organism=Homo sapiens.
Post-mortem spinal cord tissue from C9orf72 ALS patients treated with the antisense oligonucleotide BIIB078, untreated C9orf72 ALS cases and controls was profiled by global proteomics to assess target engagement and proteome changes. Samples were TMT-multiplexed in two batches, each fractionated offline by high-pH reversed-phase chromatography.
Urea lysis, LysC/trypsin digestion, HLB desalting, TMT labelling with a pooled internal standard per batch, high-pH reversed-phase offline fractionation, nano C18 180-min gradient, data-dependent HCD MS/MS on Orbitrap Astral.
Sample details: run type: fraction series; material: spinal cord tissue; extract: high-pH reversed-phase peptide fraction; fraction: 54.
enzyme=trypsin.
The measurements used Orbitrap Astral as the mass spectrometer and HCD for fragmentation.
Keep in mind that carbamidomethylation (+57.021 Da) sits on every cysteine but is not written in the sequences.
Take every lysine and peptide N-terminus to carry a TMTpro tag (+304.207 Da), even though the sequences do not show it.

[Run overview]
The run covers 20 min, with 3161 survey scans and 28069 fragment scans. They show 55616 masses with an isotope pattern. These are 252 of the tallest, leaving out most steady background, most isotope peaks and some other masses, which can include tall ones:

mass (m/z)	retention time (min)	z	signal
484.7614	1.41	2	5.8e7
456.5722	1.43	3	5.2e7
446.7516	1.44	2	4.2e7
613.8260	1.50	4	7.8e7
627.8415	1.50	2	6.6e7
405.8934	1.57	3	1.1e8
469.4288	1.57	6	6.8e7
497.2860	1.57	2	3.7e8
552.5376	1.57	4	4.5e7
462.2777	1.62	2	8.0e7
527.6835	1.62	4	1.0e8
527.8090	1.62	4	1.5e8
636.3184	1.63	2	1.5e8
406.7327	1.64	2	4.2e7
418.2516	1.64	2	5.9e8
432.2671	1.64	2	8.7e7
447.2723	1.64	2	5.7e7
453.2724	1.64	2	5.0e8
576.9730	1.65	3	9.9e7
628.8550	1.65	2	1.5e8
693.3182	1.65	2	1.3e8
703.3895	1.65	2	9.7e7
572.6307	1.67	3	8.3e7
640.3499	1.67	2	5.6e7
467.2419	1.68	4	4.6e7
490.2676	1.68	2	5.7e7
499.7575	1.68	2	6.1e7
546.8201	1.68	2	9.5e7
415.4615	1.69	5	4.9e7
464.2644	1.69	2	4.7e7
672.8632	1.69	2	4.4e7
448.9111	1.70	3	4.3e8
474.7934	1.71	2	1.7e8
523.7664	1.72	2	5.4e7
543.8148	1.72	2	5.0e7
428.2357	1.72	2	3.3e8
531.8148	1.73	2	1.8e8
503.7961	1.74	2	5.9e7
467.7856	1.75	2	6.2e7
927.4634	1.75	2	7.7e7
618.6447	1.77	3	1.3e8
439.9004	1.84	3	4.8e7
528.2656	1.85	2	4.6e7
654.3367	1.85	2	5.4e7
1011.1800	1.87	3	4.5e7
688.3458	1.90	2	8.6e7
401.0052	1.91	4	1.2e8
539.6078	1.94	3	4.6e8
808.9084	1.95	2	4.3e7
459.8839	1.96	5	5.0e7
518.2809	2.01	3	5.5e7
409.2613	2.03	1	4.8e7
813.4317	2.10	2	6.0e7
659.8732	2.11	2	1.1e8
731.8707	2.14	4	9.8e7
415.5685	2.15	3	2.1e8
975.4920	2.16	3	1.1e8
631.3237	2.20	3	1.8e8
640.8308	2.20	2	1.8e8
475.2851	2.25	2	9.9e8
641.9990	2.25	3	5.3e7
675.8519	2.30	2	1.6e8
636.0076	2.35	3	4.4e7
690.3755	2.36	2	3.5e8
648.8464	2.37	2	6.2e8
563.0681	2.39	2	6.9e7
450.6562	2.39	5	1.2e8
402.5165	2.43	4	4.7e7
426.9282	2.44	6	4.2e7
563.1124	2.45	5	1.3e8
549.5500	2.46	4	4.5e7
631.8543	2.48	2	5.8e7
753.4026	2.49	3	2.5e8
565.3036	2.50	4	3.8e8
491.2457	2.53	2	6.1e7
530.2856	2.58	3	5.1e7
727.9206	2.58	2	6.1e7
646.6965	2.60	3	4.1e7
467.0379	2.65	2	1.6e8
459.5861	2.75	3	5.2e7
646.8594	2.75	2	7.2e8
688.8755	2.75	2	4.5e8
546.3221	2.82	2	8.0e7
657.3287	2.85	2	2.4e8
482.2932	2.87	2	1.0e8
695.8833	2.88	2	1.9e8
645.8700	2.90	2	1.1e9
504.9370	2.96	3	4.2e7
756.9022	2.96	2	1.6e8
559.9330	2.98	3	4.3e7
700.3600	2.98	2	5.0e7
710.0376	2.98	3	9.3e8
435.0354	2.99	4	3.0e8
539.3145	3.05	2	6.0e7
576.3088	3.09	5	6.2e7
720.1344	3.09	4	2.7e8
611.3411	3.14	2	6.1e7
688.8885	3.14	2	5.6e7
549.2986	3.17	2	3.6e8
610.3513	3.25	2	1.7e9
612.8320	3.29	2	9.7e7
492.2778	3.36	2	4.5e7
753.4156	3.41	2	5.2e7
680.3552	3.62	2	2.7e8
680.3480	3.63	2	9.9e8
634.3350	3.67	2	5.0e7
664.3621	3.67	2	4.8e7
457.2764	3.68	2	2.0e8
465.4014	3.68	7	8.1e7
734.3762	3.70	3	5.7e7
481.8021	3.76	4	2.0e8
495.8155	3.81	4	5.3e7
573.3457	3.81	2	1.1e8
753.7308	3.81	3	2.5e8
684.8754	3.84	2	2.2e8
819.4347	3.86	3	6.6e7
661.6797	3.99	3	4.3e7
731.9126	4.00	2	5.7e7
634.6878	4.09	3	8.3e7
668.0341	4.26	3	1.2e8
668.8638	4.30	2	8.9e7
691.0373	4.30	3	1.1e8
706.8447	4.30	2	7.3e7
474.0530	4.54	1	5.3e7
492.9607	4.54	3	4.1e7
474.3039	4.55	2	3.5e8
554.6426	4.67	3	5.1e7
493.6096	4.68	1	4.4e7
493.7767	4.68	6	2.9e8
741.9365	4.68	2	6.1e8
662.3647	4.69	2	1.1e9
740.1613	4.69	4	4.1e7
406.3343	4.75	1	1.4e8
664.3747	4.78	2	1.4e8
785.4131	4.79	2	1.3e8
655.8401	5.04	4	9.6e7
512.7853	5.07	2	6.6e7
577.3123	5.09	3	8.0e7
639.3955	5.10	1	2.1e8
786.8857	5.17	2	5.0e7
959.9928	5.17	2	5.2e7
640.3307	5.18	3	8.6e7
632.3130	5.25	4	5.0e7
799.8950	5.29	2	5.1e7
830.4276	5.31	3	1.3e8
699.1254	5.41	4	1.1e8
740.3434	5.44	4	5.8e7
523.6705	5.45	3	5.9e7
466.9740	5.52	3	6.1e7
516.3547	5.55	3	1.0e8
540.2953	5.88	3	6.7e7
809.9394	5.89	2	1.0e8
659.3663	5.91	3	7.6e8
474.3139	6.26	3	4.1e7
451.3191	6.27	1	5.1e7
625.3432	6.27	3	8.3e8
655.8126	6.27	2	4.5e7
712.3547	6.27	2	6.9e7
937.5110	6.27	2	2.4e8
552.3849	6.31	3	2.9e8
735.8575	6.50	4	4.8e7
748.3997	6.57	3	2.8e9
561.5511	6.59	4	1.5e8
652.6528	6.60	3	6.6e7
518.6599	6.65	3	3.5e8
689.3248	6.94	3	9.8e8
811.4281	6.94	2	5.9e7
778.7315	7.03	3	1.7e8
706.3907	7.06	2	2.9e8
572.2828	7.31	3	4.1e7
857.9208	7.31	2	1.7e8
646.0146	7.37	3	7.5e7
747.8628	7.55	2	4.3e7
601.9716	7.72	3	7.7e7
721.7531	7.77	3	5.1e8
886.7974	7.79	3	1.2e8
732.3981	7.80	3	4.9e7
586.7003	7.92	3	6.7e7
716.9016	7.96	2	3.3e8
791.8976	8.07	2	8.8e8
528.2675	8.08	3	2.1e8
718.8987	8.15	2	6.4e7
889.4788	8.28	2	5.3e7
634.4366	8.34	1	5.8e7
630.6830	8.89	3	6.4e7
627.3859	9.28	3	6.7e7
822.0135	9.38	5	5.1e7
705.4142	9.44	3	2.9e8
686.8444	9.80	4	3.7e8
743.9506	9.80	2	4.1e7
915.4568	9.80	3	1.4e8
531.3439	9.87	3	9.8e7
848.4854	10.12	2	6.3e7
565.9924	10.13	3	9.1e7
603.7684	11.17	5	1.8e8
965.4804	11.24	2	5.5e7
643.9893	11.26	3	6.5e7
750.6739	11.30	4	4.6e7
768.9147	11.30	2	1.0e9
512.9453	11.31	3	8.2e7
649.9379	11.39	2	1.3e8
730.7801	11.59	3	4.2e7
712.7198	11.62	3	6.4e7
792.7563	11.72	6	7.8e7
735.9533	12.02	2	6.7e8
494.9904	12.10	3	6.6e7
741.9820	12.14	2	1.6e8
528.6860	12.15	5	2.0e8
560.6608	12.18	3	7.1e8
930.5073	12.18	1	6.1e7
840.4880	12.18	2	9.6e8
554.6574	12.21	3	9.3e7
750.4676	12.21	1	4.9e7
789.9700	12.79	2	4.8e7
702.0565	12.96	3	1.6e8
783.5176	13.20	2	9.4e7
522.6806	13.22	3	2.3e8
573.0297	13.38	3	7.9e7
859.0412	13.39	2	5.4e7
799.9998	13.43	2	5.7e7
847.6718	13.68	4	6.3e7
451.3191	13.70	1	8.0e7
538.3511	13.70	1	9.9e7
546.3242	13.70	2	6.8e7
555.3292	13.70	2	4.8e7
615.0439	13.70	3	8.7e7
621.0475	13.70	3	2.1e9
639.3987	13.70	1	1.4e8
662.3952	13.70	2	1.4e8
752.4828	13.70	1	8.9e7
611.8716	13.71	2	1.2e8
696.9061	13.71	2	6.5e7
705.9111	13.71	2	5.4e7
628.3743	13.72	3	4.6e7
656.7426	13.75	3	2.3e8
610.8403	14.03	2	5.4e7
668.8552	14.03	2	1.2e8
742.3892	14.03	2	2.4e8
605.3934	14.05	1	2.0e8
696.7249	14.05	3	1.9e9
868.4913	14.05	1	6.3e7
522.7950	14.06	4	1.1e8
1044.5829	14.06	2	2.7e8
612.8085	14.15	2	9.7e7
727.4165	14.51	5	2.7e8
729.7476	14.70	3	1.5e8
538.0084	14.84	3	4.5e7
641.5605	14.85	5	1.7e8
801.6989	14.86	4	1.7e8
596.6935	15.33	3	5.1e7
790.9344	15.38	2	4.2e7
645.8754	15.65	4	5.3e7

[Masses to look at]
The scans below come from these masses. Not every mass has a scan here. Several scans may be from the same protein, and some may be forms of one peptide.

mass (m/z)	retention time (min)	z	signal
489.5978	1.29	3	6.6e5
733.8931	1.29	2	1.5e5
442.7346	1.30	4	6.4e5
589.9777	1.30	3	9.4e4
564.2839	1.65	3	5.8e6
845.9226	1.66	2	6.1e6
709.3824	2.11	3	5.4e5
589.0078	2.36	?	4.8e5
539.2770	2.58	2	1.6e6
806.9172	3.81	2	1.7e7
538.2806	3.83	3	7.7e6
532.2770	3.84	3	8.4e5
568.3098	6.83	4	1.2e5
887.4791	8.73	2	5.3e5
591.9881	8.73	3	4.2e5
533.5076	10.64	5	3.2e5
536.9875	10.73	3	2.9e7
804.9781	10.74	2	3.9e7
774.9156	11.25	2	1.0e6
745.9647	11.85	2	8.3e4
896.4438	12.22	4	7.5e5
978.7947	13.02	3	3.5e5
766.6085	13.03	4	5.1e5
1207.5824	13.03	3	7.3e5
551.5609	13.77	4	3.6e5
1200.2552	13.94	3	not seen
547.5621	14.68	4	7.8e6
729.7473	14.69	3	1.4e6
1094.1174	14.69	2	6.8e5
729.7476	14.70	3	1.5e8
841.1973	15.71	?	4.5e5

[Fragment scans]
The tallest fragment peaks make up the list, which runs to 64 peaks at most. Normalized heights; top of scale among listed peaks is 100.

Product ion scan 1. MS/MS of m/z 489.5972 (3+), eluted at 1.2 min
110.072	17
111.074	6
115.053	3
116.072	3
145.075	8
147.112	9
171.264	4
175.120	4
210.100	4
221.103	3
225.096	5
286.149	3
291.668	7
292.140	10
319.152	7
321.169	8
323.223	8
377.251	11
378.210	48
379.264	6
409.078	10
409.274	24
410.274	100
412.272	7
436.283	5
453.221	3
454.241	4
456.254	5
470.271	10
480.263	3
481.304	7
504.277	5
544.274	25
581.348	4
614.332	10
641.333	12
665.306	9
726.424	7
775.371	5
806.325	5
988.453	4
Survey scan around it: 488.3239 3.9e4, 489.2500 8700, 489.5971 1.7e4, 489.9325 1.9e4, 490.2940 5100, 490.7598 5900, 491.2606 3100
Candidates, best first:
1. GQHQAHSLER (good)
Annotation: y1 175.120; y4 504.277; y5 641.333; y5 2+ 321.169; b4 2+ 378.210; y2-H2O 286.149; y9-H2O 2+ 544.274; imm. H 110.072

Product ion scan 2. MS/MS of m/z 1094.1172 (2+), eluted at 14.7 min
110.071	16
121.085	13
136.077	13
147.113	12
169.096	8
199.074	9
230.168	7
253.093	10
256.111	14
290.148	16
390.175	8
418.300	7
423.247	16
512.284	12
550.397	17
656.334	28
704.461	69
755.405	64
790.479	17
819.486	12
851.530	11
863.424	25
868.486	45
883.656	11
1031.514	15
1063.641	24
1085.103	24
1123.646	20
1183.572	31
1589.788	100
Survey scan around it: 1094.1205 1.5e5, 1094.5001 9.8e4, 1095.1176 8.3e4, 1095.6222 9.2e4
Candidates, best first:
1. MYGVLPWNAFPGKV (good)
Annotation: y2 550.397; y4 704.461; y5 851.530; b3 656.334; b4 755.405; b5 868.486; precursor-H2O 2+ 1085.103; imm. Y 136.077

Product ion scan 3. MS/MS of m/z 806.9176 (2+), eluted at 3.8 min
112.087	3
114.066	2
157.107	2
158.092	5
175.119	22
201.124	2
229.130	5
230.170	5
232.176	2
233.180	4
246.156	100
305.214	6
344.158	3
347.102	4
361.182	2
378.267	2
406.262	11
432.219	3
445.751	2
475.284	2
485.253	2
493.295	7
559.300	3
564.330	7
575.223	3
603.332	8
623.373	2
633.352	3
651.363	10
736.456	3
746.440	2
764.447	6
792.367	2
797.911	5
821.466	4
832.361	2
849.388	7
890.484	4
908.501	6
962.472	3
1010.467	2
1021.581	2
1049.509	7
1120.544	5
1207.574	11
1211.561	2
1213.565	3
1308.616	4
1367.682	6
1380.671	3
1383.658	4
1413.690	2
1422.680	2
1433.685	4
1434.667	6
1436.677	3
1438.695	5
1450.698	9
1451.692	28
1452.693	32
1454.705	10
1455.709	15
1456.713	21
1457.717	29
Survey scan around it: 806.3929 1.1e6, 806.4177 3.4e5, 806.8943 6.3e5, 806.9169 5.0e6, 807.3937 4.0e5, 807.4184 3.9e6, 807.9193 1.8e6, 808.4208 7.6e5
Candidates, best first:
1. TSASIGSLCADAR (firm)
Annotation: y1 175.119; y2 246.156; y3 361.182; y4 432.219; y7 792.367; y8 849.388; y9 962.472; y10 1049.509; y11 1120.544; y12 1207.574; b1 406.262; b2 493.295; b3 564.330; b4 651.363; b5 764.447; b6 821.466; b7 908.501; b8 1021.581; b11 1367.682; y1-H2O 157.107; y1-NH3 158.092; y2-NH3 229.130; y3-NH3 344.158; y5-NH3 575.223; y8-NH3 832.361; b2-H2O 475.284; b4-H2O 633.352; b5-H2O 746.440; b7-H2O 890.484; a1 378.267; a4 623.373; a5 736.456; precursor-H2O 2+ 797.911; internal SI 201.124; internal CAD 347.102; imm. R-NH3 112.087; intact tag 305.214

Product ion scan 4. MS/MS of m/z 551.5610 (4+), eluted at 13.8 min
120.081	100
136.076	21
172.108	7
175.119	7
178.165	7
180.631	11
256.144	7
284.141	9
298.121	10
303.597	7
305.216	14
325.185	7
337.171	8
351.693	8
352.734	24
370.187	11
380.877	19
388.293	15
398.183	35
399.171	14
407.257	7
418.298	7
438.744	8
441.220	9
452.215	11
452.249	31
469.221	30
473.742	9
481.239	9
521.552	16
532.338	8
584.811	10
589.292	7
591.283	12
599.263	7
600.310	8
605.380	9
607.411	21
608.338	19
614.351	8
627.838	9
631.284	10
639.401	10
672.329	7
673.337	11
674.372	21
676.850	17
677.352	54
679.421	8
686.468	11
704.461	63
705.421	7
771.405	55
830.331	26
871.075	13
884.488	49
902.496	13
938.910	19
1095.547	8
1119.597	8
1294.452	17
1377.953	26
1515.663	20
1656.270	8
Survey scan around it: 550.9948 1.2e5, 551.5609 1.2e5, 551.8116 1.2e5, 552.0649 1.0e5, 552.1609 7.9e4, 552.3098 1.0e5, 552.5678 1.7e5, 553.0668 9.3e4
Compared with scan 2, the neutral mass is about 16.00 Da heavier. Shared peaks include that scan's y4. Shifted by that mass: scan 2's b3 to 672.329, b4 to 771.405, b5 to 884.488.
Candidates, best first:
1. M[+15.9949]YGVLPWNAFPGKV (good)
Annotation: y3 607.411; y4 704.461; y4 2+ 352.734; b1 452.249; b3 672.329; b4 771.405; b5 884.488; b3-CH4SO 608.338; internal PWN 398.183; internal PWNA 469.221; imm. F 120.081; imm. Y 136.076; intact tag 305.216

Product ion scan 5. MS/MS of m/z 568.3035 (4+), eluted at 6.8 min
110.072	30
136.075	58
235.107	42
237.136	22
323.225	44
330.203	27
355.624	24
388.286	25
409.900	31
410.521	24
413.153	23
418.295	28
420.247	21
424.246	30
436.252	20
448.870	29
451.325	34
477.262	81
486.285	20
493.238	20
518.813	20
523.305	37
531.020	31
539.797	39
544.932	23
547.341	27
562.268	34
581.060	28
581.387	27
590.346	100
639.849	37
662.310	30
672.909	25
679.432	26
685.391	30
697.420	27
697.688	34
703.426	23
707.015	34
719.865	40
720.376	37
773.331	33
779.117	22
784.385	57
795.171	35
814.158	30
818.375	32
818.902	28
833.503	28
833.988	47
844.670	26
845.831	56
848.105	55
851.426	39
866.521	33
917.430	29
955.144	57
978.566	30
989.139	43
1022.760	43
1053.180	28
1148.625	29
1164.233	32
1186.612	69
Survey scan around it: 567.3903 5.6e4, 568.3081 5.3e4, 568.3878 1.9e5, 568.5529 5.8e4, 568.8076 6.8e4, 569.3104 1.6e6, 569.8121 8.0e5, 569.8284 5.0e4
Candidates, best first:
1. GDLLECADDRADLAK (firm)
Annotation: y1 451.325; y9 2+ 639.849; y10 2+ 719.865; y11 2+ 784.385; b2 477.262; b3 590.346; b4 703.426; b12 2+ 818.375

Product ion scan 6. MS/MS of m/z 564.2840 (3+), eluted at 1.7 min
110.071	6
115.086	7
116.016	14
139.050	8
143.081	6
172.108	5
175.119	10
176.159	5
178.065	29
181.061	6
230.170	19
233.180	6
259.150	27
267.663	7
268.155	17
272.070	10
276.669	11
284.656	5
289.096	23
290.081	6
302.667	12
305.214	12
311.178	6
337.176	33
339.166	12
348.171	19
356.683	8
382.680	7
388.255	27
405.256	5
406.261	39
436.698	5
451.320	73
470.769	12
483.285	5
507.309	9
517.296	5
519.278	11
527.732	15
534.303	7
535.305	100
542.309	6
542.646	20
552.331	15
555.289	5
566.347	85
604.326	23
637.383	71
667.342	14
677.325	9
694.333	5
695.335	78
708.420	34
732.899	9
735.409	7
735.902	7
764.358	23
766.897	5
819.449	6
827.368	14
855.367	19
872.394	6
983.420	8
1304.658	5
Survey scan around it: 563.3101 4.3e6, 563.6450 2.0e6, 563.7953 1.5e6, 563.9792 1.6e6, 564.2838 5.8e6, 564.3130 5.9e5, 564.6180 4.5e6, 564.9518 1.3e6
Candidates, best first:
1. TECCQAADK (firm)
Annotation: y1 451.320; y2 566.347; y3 637.383; y4 708.420; b1 406.261; b2 535.305; b3 695.335; b4 855.367; b5 983.420; y5-NH3 819.449; b2-H2O 517.296; b3-H2O 677.325; a2 507.309; a3 667.342; a4 827.368; internal AA-CO 115.086; internal AA 143.081; internal EC-H2O 272.070; internal CQ 289.096; internal EC 290.081; intact tag 305.214

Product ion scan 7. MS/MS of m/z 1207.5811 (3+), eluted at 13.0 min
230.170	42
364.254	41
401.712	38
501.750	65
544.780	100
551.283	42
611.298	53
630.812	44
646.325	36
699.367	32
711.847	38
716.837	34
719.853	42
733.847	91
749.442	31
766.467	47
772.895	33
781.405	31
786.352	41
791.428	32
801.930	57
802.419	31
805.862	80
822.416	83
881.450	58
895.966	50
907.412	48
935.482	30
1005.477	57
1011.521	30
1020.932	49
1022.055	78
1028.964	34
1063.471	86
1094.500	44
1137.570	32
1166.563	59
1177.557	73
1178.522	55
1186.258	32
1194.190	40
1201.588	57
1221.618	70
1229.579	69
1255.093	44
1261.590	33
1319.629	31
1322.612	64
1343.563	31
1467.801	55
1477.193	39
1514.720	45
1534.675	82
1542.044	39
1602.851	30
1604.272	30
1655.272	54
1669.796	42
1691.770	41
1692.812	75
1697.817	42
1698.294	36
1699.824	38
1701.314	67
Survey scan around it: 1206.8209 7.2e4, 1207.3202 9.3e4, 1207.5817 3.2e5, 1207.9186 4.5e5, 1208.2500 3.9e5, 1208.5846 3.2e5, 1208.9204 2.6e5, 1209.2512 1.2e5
Candidates, best first:
1. SHCIAEVENDEM[+15.9949]PADLPSLAADFVESK with a sodium ion in place of a proton (+21.982 Da); the site is not settled (speculative)
Annotation: y4 766.467; y11 1467.801; b4 802.419; b4 2+ 401.712; b6 2+ 501.750; b7 2+ 551.283; b15 2+ 1020.932; b20 2+ 1261.590; y4-NH3 749.442; y6-NH3 1011.521; b11-NH3 2+ 786.352; a1 364.254; precursor-H2O 3+ 1201.588

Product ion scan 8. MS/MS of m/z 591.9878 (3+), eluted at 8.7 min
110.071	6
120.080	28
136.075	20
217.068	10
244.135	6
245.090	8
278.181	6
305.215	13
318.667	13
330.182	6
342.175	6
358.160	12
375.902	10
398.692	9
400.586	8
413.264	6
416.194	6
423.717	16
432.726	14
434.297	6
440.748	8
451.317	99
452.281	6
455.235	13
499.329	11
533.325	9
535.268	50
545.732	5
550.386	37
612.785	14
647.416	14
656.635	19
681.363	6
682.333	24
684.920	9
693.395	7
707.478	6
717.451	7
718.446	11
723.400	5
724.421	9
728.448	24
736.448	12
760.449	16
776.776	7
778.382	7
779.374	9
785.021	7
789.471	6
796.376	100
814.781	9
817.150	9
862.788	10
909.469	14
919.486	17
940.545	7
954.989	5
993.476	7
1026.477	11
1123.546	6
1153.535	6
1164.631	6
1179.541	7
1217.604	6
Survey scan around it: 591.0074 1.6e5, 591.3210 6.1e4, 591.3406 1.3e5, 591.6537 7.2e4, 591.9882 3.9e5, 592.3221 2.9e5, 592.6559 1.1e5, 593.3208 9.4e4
Candidates, best first:
1. DDFNLEDAVK (firm)
Annotation: y1 451.317; y2 550.386; y4 736.448; b2 535.268; b3 682.333; b4 796.376; b7 1153.535; internal LED 358.160; imm. F 120.080; intact tag 305.215

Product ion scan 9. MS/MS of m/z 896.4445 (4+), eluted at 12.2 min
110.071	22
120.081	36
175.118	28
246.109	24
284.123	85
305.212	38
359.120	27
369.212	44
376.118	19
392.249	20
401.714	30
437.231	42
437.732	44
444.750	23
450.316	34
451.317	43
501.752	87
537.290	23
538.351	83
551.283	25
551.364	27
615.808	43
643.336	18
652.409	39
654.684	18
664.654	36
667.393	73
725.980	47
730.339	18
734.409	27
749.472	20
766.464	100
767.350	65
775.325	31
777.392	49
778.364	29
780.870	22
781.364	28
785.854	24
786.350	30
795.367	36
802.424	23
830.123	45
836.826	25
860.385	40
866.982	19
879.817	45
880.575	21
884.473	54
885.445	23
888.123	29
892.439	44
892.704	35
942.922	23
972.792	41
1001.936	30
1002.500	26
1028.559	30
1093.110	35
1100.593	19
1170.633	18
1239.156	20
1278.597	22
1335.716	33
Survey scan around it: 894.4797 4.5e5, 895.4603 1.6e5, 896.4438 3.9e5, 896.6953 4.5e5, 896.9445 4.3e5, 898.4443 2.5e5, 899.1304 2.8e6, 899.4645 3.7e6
Candidates, best first:
1. SHCIAEVENDEMPADLPSLAADFVESK (firm)
Annotation: y1 451.317; y2 538.351; y3 667.393; y4 766.464; y6 1028.559; y8 1170.633; y11 2+ 734.409; b1 392.249; b4 802.424; b4 2+ 401.714; b5 2+ 437.231; b6 1002.500; b6 2+ 501.752; b7 2+ 551.283; b8 2+ 615.808; b10 2+ 730.339; b12 2+ 860.385; b15 2+ 1001.936; b11-H2O 2+ 785.854; b11-NH3 2+ 786.350; internal PAD 284.123; internal END 359.120; internal PSLA 369.212; internal DEM 376.118; imm. H 110.071; imm. F 120.081; intact tag 305.212; b5 2+ M+1 437.732

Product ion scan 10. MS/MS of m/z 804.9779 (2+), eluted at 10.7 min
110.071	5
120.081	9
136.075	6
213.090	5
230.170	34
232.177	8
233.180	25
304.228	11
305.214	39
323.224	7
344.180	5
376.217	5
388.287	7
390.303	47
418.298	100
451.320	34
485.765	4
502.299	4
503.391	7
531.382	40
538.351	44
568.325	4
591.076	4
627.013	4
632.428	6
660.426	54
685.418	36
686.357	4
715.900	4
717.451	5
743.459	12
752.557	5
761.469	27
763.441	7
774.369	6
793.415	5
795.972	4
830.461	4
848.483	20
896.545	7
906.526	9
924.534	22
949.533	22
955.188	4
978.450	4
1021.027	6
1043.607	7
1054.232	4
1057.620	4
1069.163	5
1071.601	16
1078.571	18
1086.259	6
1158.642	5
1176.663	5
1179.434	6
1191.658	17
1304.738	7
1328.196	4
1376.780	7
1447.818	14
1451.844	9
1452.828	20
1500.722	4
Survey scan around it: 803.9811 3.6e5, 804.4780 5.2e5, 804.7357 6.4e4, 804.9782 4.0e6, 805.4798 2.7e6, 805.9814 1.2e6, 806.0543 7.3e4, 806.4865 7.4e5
Candidates, best first:
1. LIETYFSK (firm)
Annotation: y1 451.320; y2 538.351; y3 685.418; y4 848.483; y5 949.533; y6 1078.571; y7 1191.658; b1 418.298; b2 531.382; b3 660.426; b4 761.469; b5 924.534; b6 1071.601; b7 1158.642; b4-H2O 743.459; b5-H2O 906.526; a1 390.303; a2 503.391; a3 632.428; a5 896.545; a6 1043.607; precursor-H2O 2+ 795.972; internal IET 344.180; imm. F 120.081; imm. Y 136.075; intact tag 305.214

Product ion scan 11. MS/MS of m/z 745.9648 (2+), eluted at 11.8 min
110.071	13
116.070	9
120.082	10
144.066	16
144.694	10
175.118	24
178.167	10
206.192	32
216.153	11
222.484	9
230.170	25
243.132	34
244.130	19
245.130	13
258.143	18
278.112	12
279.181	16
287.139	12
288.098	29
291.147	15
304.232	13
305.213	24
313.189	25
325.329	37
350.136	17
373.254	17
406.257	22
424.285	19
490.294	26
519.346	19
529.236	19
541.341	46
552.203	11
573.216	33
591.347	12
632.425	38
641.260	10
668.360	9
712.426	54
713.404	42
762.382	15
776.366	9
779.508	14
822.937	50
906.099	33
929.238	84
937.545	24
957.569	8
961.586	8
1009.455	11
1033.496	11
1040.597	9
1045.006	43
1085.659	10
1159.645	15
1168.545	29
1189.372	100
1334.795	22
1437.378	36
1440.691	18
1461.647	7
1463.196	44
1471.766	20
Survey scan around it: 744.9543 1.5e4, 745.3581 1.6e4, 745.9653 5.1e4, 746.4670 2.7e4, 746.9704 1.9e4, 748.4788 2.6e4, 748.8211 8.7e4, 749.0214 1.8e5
Candidates, best first:
1. TLLFFNK (good)
Annotation: y3 712.426; y6 1085.659; b1 406.257; b2 519.346; b3 632.425; b4 779.508; b6 1040.597; imm. F 120.082; intact tag 305.213

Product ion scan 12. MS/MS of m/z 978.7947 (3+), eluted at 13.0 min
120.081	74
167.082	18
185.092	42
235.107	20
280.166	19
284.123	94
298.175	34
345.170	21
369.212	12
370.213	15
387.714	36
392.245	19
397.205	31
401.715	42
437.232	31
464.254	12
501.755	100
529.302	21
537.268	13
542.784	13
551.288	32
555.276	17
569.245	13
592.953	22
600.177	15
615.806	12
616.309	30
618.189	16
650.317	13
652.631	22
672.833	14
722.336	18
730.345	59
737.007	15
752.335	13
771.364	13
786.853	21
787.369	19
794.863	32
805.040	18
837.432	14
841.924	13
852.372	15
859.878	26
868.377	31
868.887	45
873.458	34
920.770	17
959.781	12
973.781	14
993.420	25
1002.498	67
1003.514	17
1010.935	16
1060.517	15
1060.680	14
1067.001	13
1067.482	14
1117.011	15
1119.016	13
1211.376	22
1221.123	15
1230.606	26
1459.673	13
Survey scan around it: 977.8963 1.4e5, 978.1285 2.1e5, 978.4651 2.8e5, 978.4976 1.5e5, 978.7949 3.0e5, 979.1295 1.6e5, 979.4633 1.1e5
Relative to scan 9, the neutral mass is about 648.39 Da lighter. Recurring here: scan 9's b1, b4 2+, b5 2+, b6, b6 2+, b7 2+, b8 2+ and b10 2+.
Candidates, best first:
1. SHCIAEVENDEMPADLPSLAADFV (fair)
Annotation: b1 392.245; b2 529.302; b3 2+ 345.170; b4 2+ 401.715; b5 873.458; b5 2+ 437.232; b6 1002.498; b6 2+ 501.755; b7 2+ 551.288; b8 1230.606; b8 2+ 615.806; b9 2+ 672.833; b10 1459.673; b10 2+ 730.345; b11 2+ 794.863; b15-NH3 2+ 993.420; internal LPS-H2O 280.166; internal PAD 284.123; internal LPS 298.175; internal PSLA 369.212; internal PADL 397.205; internal PSLAAD 555.276; imm. F 120.081

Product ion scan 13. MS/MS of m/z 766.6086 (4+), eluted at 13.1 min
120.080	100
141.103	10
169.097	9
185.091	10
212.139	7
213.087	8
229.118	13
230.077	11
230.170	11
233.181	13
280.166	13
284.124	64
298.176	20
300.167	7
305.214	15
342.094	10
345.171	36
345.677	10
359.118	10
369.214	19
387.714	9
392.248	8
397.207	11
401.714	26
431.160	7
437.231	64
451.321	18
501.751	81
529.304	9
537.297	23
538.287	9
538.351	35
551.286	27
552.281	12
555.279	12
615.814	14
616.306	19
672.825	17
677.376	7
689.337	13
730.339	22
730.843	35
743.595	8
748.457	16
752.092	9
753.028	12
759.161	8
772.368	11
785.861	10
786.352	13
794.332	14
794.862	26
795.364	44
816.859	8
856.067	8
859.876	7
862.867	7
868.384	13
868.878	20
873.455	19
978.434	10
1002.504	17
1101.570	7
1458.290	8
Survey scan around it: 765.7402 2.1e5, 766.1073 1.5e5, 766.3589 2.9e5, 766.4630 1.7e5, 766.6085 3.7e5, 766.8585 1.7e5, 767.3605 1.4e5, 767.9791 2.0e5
Relative to scan 9, this peptide measures about 519.34 Da lighter. The peaks in common include scan 9's b1, b4 2+, b5 2+, b6, b6 2+, b7 2+, b8 2+ and b10 2+.
Candidates, best first:
1. SHCIAEVENDEMPADLPSLAADFVE (good)
Annotation: b1 392.248; b2 529.304; b3 689.337; b3 2+ 345.171; b4 2+ 401.714; b5 873.455; b5 2+ 437.231; b6 1002.504; b6 2+ 501.751; b7 1101.570; b7 2+ 551.286; b8 2+ 615.814; b9 2+ 672.825; b10 2+ 730.339; b11 2+ 794.862; y2-H2O 229.118; b11-H2O 2+ 785.861; b11-NH3 2+ 786.352; internal PA-CO 141.103; internal PA 169.097; internal PS 185.091; internal ND 230.077; internal LPS-H2O 280.166; internal PAD 284.124; internal LPS 298.176; internal END 359.118; internal PSLA 369.214; internal PADL 397.207; internal PSLAAD 555.279; imm. F 120.080; intact tag 305.214; b10 2+ M+1 730.843; b11 2+ M+1 795.364

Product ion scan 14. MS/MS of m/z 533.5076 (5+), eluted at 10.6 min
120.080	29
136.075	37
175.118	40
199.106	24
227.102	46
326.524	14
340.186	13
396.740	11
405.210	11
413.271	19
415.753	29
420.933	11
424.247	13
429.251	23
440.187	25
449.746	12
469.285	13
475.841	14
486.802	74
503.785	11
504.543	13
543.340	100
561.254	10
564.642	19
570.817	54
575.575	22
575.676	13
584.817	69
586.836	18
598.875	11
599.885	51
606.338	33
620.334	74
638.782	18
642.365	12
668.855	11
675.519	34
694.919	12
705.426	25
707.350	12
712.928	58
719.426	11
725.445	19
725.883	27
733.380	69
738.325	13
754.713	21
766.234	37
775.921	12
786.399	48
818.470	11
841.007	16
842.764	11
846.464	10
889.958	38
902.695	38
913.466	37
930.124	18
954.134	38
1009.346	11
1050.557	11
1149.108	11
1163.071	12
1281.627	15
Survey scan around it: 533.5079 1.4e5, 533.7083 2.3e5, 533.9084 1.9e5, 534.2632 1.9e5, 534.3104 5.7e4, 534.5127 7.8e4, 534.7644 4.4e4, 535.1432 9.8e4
Candidates, best first:
1. RHPYFYAPELLFFAKR (firm)
Annotation: y1 175.118; y4 2+ 413.271; y5 2+ 486.802; y6 2+ 543.340; y7 2+ 599.885; y9 2+ 712.928; b6 2+ 584.817; b7 2+ 620.334; b8 2+ 668.855; b9 2+ 733.380; b11 2+ 846.464; b11 3+ 564.642; internal PEL 340.186; imm. F 120.080; imm. Y 136.075

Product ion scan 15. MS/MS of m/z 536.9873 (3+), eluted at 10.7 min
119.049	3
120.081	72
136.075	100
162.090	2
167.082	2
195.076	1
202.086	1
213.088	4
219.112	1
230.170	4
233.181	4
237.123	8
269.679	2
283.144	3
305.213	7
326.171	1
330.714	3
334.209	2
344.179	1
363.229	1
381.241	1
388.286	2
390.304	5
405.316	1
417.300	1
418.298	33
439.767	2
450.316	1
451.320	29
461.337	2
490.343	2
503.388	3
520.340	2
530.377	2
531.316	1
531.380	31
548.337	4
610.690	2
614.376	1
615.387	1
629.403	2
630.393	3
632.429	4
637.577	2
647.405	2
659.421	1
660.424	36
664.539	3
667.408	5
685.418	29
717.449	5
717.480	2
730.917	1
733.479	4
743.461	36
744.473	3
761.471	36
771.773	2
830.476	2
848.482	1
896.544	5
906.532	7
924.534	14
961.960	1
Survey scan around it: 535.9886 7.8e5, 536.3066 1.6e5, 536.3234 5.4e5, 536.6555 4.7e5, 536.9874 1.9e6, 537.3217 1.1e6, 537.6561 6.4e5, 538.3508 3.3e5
Same neutral mass as scan 10, at another charge and at about the same time. Shared peaks include scan 10's b1, b2, b3, b4, b5, y1, y3 and y4.
Candidates, best first:
1. LIETYFSK (firm)
Annotation: y1 451.320; y2 2+ 269.679; y3 685.418; y4 848.482; b1 418.298; b2 531.380; b3 660.424; b4 761.471; b5 924.534; y2-H2O 520.340; y3-H2O 667.408; y3-H2O 2+ 334.209; y4-H2O 830.476; b4-H2O 743.461; b5-H2O 906.532; a1 390.304; a2 503.388; a3 632.429; a4 733.479; a5 896.544; precursor-NH3 3+ 531.316; internal IET-H2O 326.171; internal IET 344.179; imm. F 120.081; imm. Y 136.075; intact tag 305.213

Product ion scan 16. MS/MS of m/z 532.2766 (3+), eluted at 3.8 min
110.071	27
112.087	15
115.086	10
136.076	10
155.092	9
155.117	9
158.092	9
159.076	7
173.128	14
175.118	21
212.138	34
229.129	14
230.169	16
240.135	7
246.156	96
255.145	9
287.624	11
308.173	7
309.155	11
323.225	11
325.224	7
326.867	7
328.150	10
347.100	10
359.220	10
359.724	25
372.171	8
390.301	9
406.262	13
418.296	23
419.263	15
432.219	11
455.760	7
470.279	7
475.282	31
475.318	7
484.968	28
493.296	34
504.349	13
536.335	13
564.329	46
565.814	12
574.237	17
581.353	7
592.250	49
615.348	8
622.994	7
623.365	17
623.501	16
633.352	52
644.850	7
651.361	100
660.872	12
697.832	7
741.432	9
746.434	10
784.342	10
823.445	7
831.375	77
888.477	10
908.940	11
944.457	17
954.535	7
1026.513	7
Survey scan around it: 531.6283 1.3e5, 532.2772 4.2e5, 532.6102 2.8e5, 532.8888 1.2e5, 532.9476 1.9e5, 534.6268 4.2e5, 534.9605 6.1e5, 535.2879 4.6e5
Candidates, best first: unidentified

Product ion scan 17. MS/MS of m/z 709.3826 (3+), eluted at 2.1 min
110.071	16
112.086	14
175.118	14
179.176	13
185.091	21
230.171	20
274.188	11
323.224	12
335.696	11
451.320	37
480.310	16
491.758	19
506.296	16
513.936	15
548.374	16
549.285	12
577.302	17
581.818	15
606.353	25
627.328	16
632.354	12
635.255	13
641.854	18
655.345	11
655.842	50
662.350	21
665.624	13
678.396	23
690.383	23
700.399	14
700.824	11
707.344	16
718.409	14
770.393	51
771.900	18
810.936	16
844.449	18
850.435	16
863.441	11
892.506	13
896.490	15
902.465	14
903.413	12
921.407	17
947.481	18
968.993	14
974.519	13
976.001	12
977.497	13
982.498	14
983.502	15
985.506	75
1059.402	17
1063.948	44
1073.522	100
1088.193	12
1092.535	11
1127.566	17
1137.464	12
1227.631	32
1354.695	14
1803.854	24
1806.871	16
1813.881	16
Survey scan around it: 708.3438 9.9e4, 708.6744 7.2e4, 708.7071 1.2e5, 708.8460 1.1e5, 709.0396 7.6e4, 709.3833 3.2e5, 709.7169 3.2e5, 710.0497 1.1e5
Candidates, best first:
1. SNKDGGN[+0.9840]QEVEIAR (speculative)
Annotation: y1 175.118; y7 844.449; y10 1073.522; y12 2+ 810.936; b2 506.296; b7 2+ 641.854; b9 2+ 770.393; imm. R-NH3 112.086

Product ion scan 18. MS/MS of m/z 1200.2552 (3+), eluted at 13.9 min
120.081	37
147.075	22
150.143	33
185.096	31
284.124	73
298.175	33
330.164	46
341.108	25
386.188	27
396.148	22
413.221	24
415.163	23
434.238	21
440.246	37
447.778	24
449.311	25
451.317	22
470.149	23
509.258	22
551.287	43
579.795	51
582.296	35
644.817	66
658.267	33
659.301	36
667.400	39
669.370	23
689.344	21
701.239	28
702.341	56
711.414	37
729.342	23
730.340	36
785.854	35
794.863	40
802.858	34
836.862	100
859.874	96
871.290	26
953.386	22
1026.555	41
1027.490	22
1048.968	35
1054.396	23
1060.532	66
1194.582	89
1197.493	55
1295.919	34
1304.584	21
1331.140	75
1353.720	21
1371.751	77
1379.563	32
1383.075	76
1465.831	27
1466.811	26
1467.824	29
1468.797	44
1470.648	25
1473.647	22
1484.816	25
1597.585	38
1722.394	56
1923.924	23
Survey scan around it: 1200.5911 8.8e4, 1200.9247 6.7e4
Against scan 9, the neutral mass is about 15.99 Da heavier. Shared peaks include scan 9's b7 2+, b10 2+, y1 and y3.
Candidates, best first:
1. SHCIAEVENDEM[+15.9949]PADLPSLAADFVESK (good)
Annotation: y1 451.317; y3 667.400; y11 1467.824; b3 689.344; b7 2+ 551.287; b10 2+ 730.340; b11 2+ 794.863; y10-NH3 1353.720; b11-H2O 2+ 785.854; b12-NH3 2+ 859.874; precursor-NH3 3+ 1194.582; internal PAD 284.124; internal LPS 298.175; imm. F 120.081

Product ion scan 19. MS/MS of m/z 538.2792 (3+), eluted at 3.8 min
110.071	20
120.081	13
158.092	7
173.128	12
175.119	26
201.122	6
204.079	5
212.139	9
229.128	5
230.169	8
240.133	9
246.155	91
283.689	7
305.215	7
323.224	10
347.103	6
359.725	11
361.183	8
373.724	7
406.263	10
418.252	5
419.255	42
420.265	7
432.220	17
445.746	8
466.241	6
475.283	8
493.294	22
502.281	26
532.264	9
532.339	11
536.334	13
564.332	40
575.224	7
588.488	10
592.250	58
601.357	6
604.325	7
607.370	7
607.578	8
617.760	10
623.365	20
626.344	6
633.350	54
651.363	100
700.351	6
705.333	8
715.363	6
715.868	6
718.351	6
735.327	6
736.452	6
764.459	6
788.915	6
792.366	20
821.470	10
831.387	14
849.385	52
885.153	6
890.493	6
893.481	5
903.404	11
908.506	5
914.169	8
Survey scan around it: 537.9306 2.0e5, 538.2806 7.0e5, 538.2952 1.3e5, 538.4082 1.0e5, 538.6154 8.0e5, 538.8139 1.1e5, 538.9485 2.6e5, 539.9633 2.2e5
Same neutral mass as scan 3, in a different charge state and at about the same time. The peaks in common include that scan's b6, b7, y1, y2, y3, y4, y7 and y8.
Candidates, best first:
1. TSASIGSLCADAR (firm)
Annotation: y1 175.119; y2 246.155; y3 361.183; y4 432.220; y5 592.250; y6 705.333; y7 792.366; y8 849.385; b1 406.263; b2 493.294; b3 564.332; b4 651.363; b6 821.470; b7 908.506; y1-NH3 158.092; y2-NH3 229.128; y5-NH3 575.224; b2-H2O 475.283; b4-H2O 633.350; b7-H2O 890.493; a3 536.334; a4 623.365; internal SI-CO 173.128; internal SI 201.122; internal CAD 347.103; intact tag 305.215

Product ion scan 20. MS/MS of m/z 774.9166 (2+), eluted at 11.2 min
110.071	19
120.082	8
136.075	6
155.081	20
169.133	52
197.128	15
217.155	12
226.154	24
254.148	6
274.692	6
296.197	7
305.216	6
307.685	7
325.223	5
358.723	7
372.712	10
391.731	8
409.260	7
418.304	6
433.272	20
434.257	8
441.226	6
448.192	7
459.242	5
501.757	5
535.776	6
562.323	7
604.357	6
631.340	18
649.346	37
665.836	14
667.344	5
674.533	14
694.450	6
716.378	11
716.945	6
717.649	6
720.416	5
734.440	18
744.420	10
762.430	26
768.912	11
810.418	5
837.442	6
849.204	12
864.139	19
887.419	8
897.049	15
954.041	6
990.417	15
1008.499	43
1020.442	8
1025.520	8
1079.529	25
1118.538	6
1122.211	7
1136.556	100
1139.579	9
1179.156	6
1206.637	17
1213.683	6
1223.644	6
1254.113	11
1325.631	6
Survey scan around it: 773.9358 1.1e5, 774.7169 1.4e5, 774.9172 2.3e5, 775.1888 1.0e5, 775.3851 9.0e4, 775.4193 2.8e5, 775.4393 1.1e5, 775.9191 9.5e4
Candidates, best first:
1. QESIMDAGPVVV (firm)
Annotation: y2 217.155; b1 433.272; b3 649.346; b4 762.430; b6 1008.499; b7 1079.529; b8 1136.556; b3-H2O 631.340; b4-H2O 744.420; b8-H2O 1118.538; a4 734.440; internal GPV 254.148; internal PVV 296.197; intact tag 305.216

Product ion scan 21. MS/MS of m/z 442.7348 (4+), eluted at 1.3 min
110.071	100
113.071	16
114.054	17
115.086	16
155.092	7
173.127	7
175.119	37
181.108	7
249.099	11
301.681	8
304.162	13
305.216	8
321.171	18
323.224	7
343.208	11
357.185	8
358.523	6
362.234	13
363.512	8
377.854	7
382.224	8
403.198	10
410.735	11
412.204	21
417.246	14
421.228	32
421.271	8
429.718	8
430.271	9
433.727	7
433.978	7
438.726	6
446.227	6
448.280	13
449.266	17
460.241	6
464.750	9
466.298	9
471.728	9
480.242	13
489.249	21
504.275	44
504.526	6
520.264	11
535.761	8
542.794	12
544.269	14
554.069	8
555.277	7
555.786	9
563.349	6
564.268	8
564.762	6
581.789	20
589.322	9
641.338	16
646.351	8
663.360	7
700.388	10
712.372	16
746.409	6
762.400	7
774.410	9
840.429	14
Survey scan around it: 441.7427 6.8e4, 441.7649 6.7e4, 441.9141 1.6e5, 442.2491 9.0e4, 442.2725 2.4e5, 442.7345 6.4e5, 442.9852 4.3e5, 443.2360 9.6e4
Compared with scan 1, this peptide measures about 301.14 Da heavier. The peaks in common include that scan's y1, y4, y5 and y5 2+.
Candidates, best first:
1. GSR[+0.9840]GQHQAHSLER (good)
Annotation: y1 175.119; y2 304.162; y3 417.246; y4 504.275; y5 641.338; y5 2+ 321.171; y6 712.372; y7 840.429; y8 2+ 489.249; y10 2+ 581.789; b1 362.234; b2 449.266; b6 2+ 464.750; y7-NH3 2+ 412.204; y8-H2O 2+ 480.242; y9-H2O 2+ 544.269; b3-NH3 589.322; b4-NH3 646.351; b5-NH3 774.410; b7-NH3 2+ 520.264; b8-NH3 2+ 555.786; a2 421.271; imm. H 110.071; intact tag 305.216

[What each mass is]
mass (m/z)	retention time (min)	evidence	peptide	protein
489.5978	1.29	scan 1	GQHQAHSLER	PLP1
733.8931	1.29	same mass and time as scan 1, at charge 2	GQHQAHSLER	PLP1
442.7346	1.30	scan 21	GSR[+0.9840]GQHQAHSLER	PLP1
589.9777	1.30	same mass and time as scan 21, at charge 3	GSR[+0.9840]GQHQAHSLER	PLP1
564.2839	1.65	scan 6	TECCQAADK	ALB
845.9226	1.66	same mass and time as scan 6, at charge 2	TECCQAADK	ALB
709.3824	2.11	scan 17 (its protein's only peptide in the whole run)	SNKDGGN[+0.9840]QEVEIAR (only a guess)	PRKAR2A, if the peptide is right (rests on one peptide)
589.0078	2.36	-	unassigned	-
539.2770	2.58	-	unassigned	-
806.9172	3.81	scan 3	TSASIGSLCADAR	PLP1
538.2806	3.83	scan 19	TSASIGSLCADAR	PLP1
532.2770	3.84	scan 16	unassigned	-
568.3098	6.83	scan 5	GDLLECADDRADLAK	ALB
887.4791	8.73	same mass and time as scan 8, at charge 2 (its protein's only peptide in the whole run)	DDFNLEDAVK	CD99L2 (rests on one peptide)
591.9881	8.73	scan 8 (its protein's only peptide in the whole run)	DDFNLEDAVK	CD99L2 (rests on one peptide)
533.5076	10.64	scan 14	RHPYFYAPELLFFAKR	ALB
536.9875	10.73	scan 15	LIETYFSK	PLP1
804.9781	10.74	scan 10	LIETYFSK	PLP1
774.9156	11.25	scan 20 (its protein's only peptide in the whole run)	QESIMDAGPVVV	PTPN11 (rests on one peptide)
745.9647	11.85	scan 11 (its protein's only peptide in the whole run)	TLLFFNK	ZNF592 (rests on one peptide)
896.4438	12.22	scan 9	SHCIAEVENDEMPADLPSLAADFVESK	ALB
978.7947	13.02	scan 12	SHCIAEVENDEMPADLPSLAADFV (uncertain)	ALB, if the peptide is right
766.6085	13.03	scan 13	SHCIAEVENDEMPADLPSLAADFVE	ALB
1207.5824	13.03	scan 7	SHCIAEVENDEM[+15.9949]PADLPSLAADFVESK plus a sodium ion in place of a proton (+21.982 Da), site not determined (only a guess)	ALB, if the peptide is right
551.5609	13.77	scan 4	M[+15.9949]YGVLPWNAFPGKV	PLP1
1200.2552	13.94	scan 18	SHCIAEVENDEM[+15.9949]PADLPSLAADFVESK	ALB
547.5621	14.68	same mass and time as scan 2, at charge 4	MYGVLPWNAFPGKV	PLP1
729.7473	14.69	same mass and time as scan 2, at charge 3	MYGVLPWNAFPGKV	PLP1
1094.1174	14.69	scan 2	MYGVLPWNAFPGKV	PLP1
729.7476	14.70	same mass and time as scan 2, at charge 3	MYGVLPWNAFPGKV	PLP1
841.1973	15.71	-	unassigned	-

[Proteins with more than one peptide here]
- Scans 1, 2, 3, 4, 10, 15, 19 and 21: 5 peptides of Myelin proteolipid protein (PLP1, P60201). These scans cover residues 46-53, 125-137 and 193-219 of its 277 residues.
- Scans 5, 6, 9, 13, 14 and 18: 5 peptides of Albumin (ALB, P02768). These scans cover residues 169-184, 190-198, 272-286 and 311-337 of its 609 residues. Scans 7 and 12 may belong here too.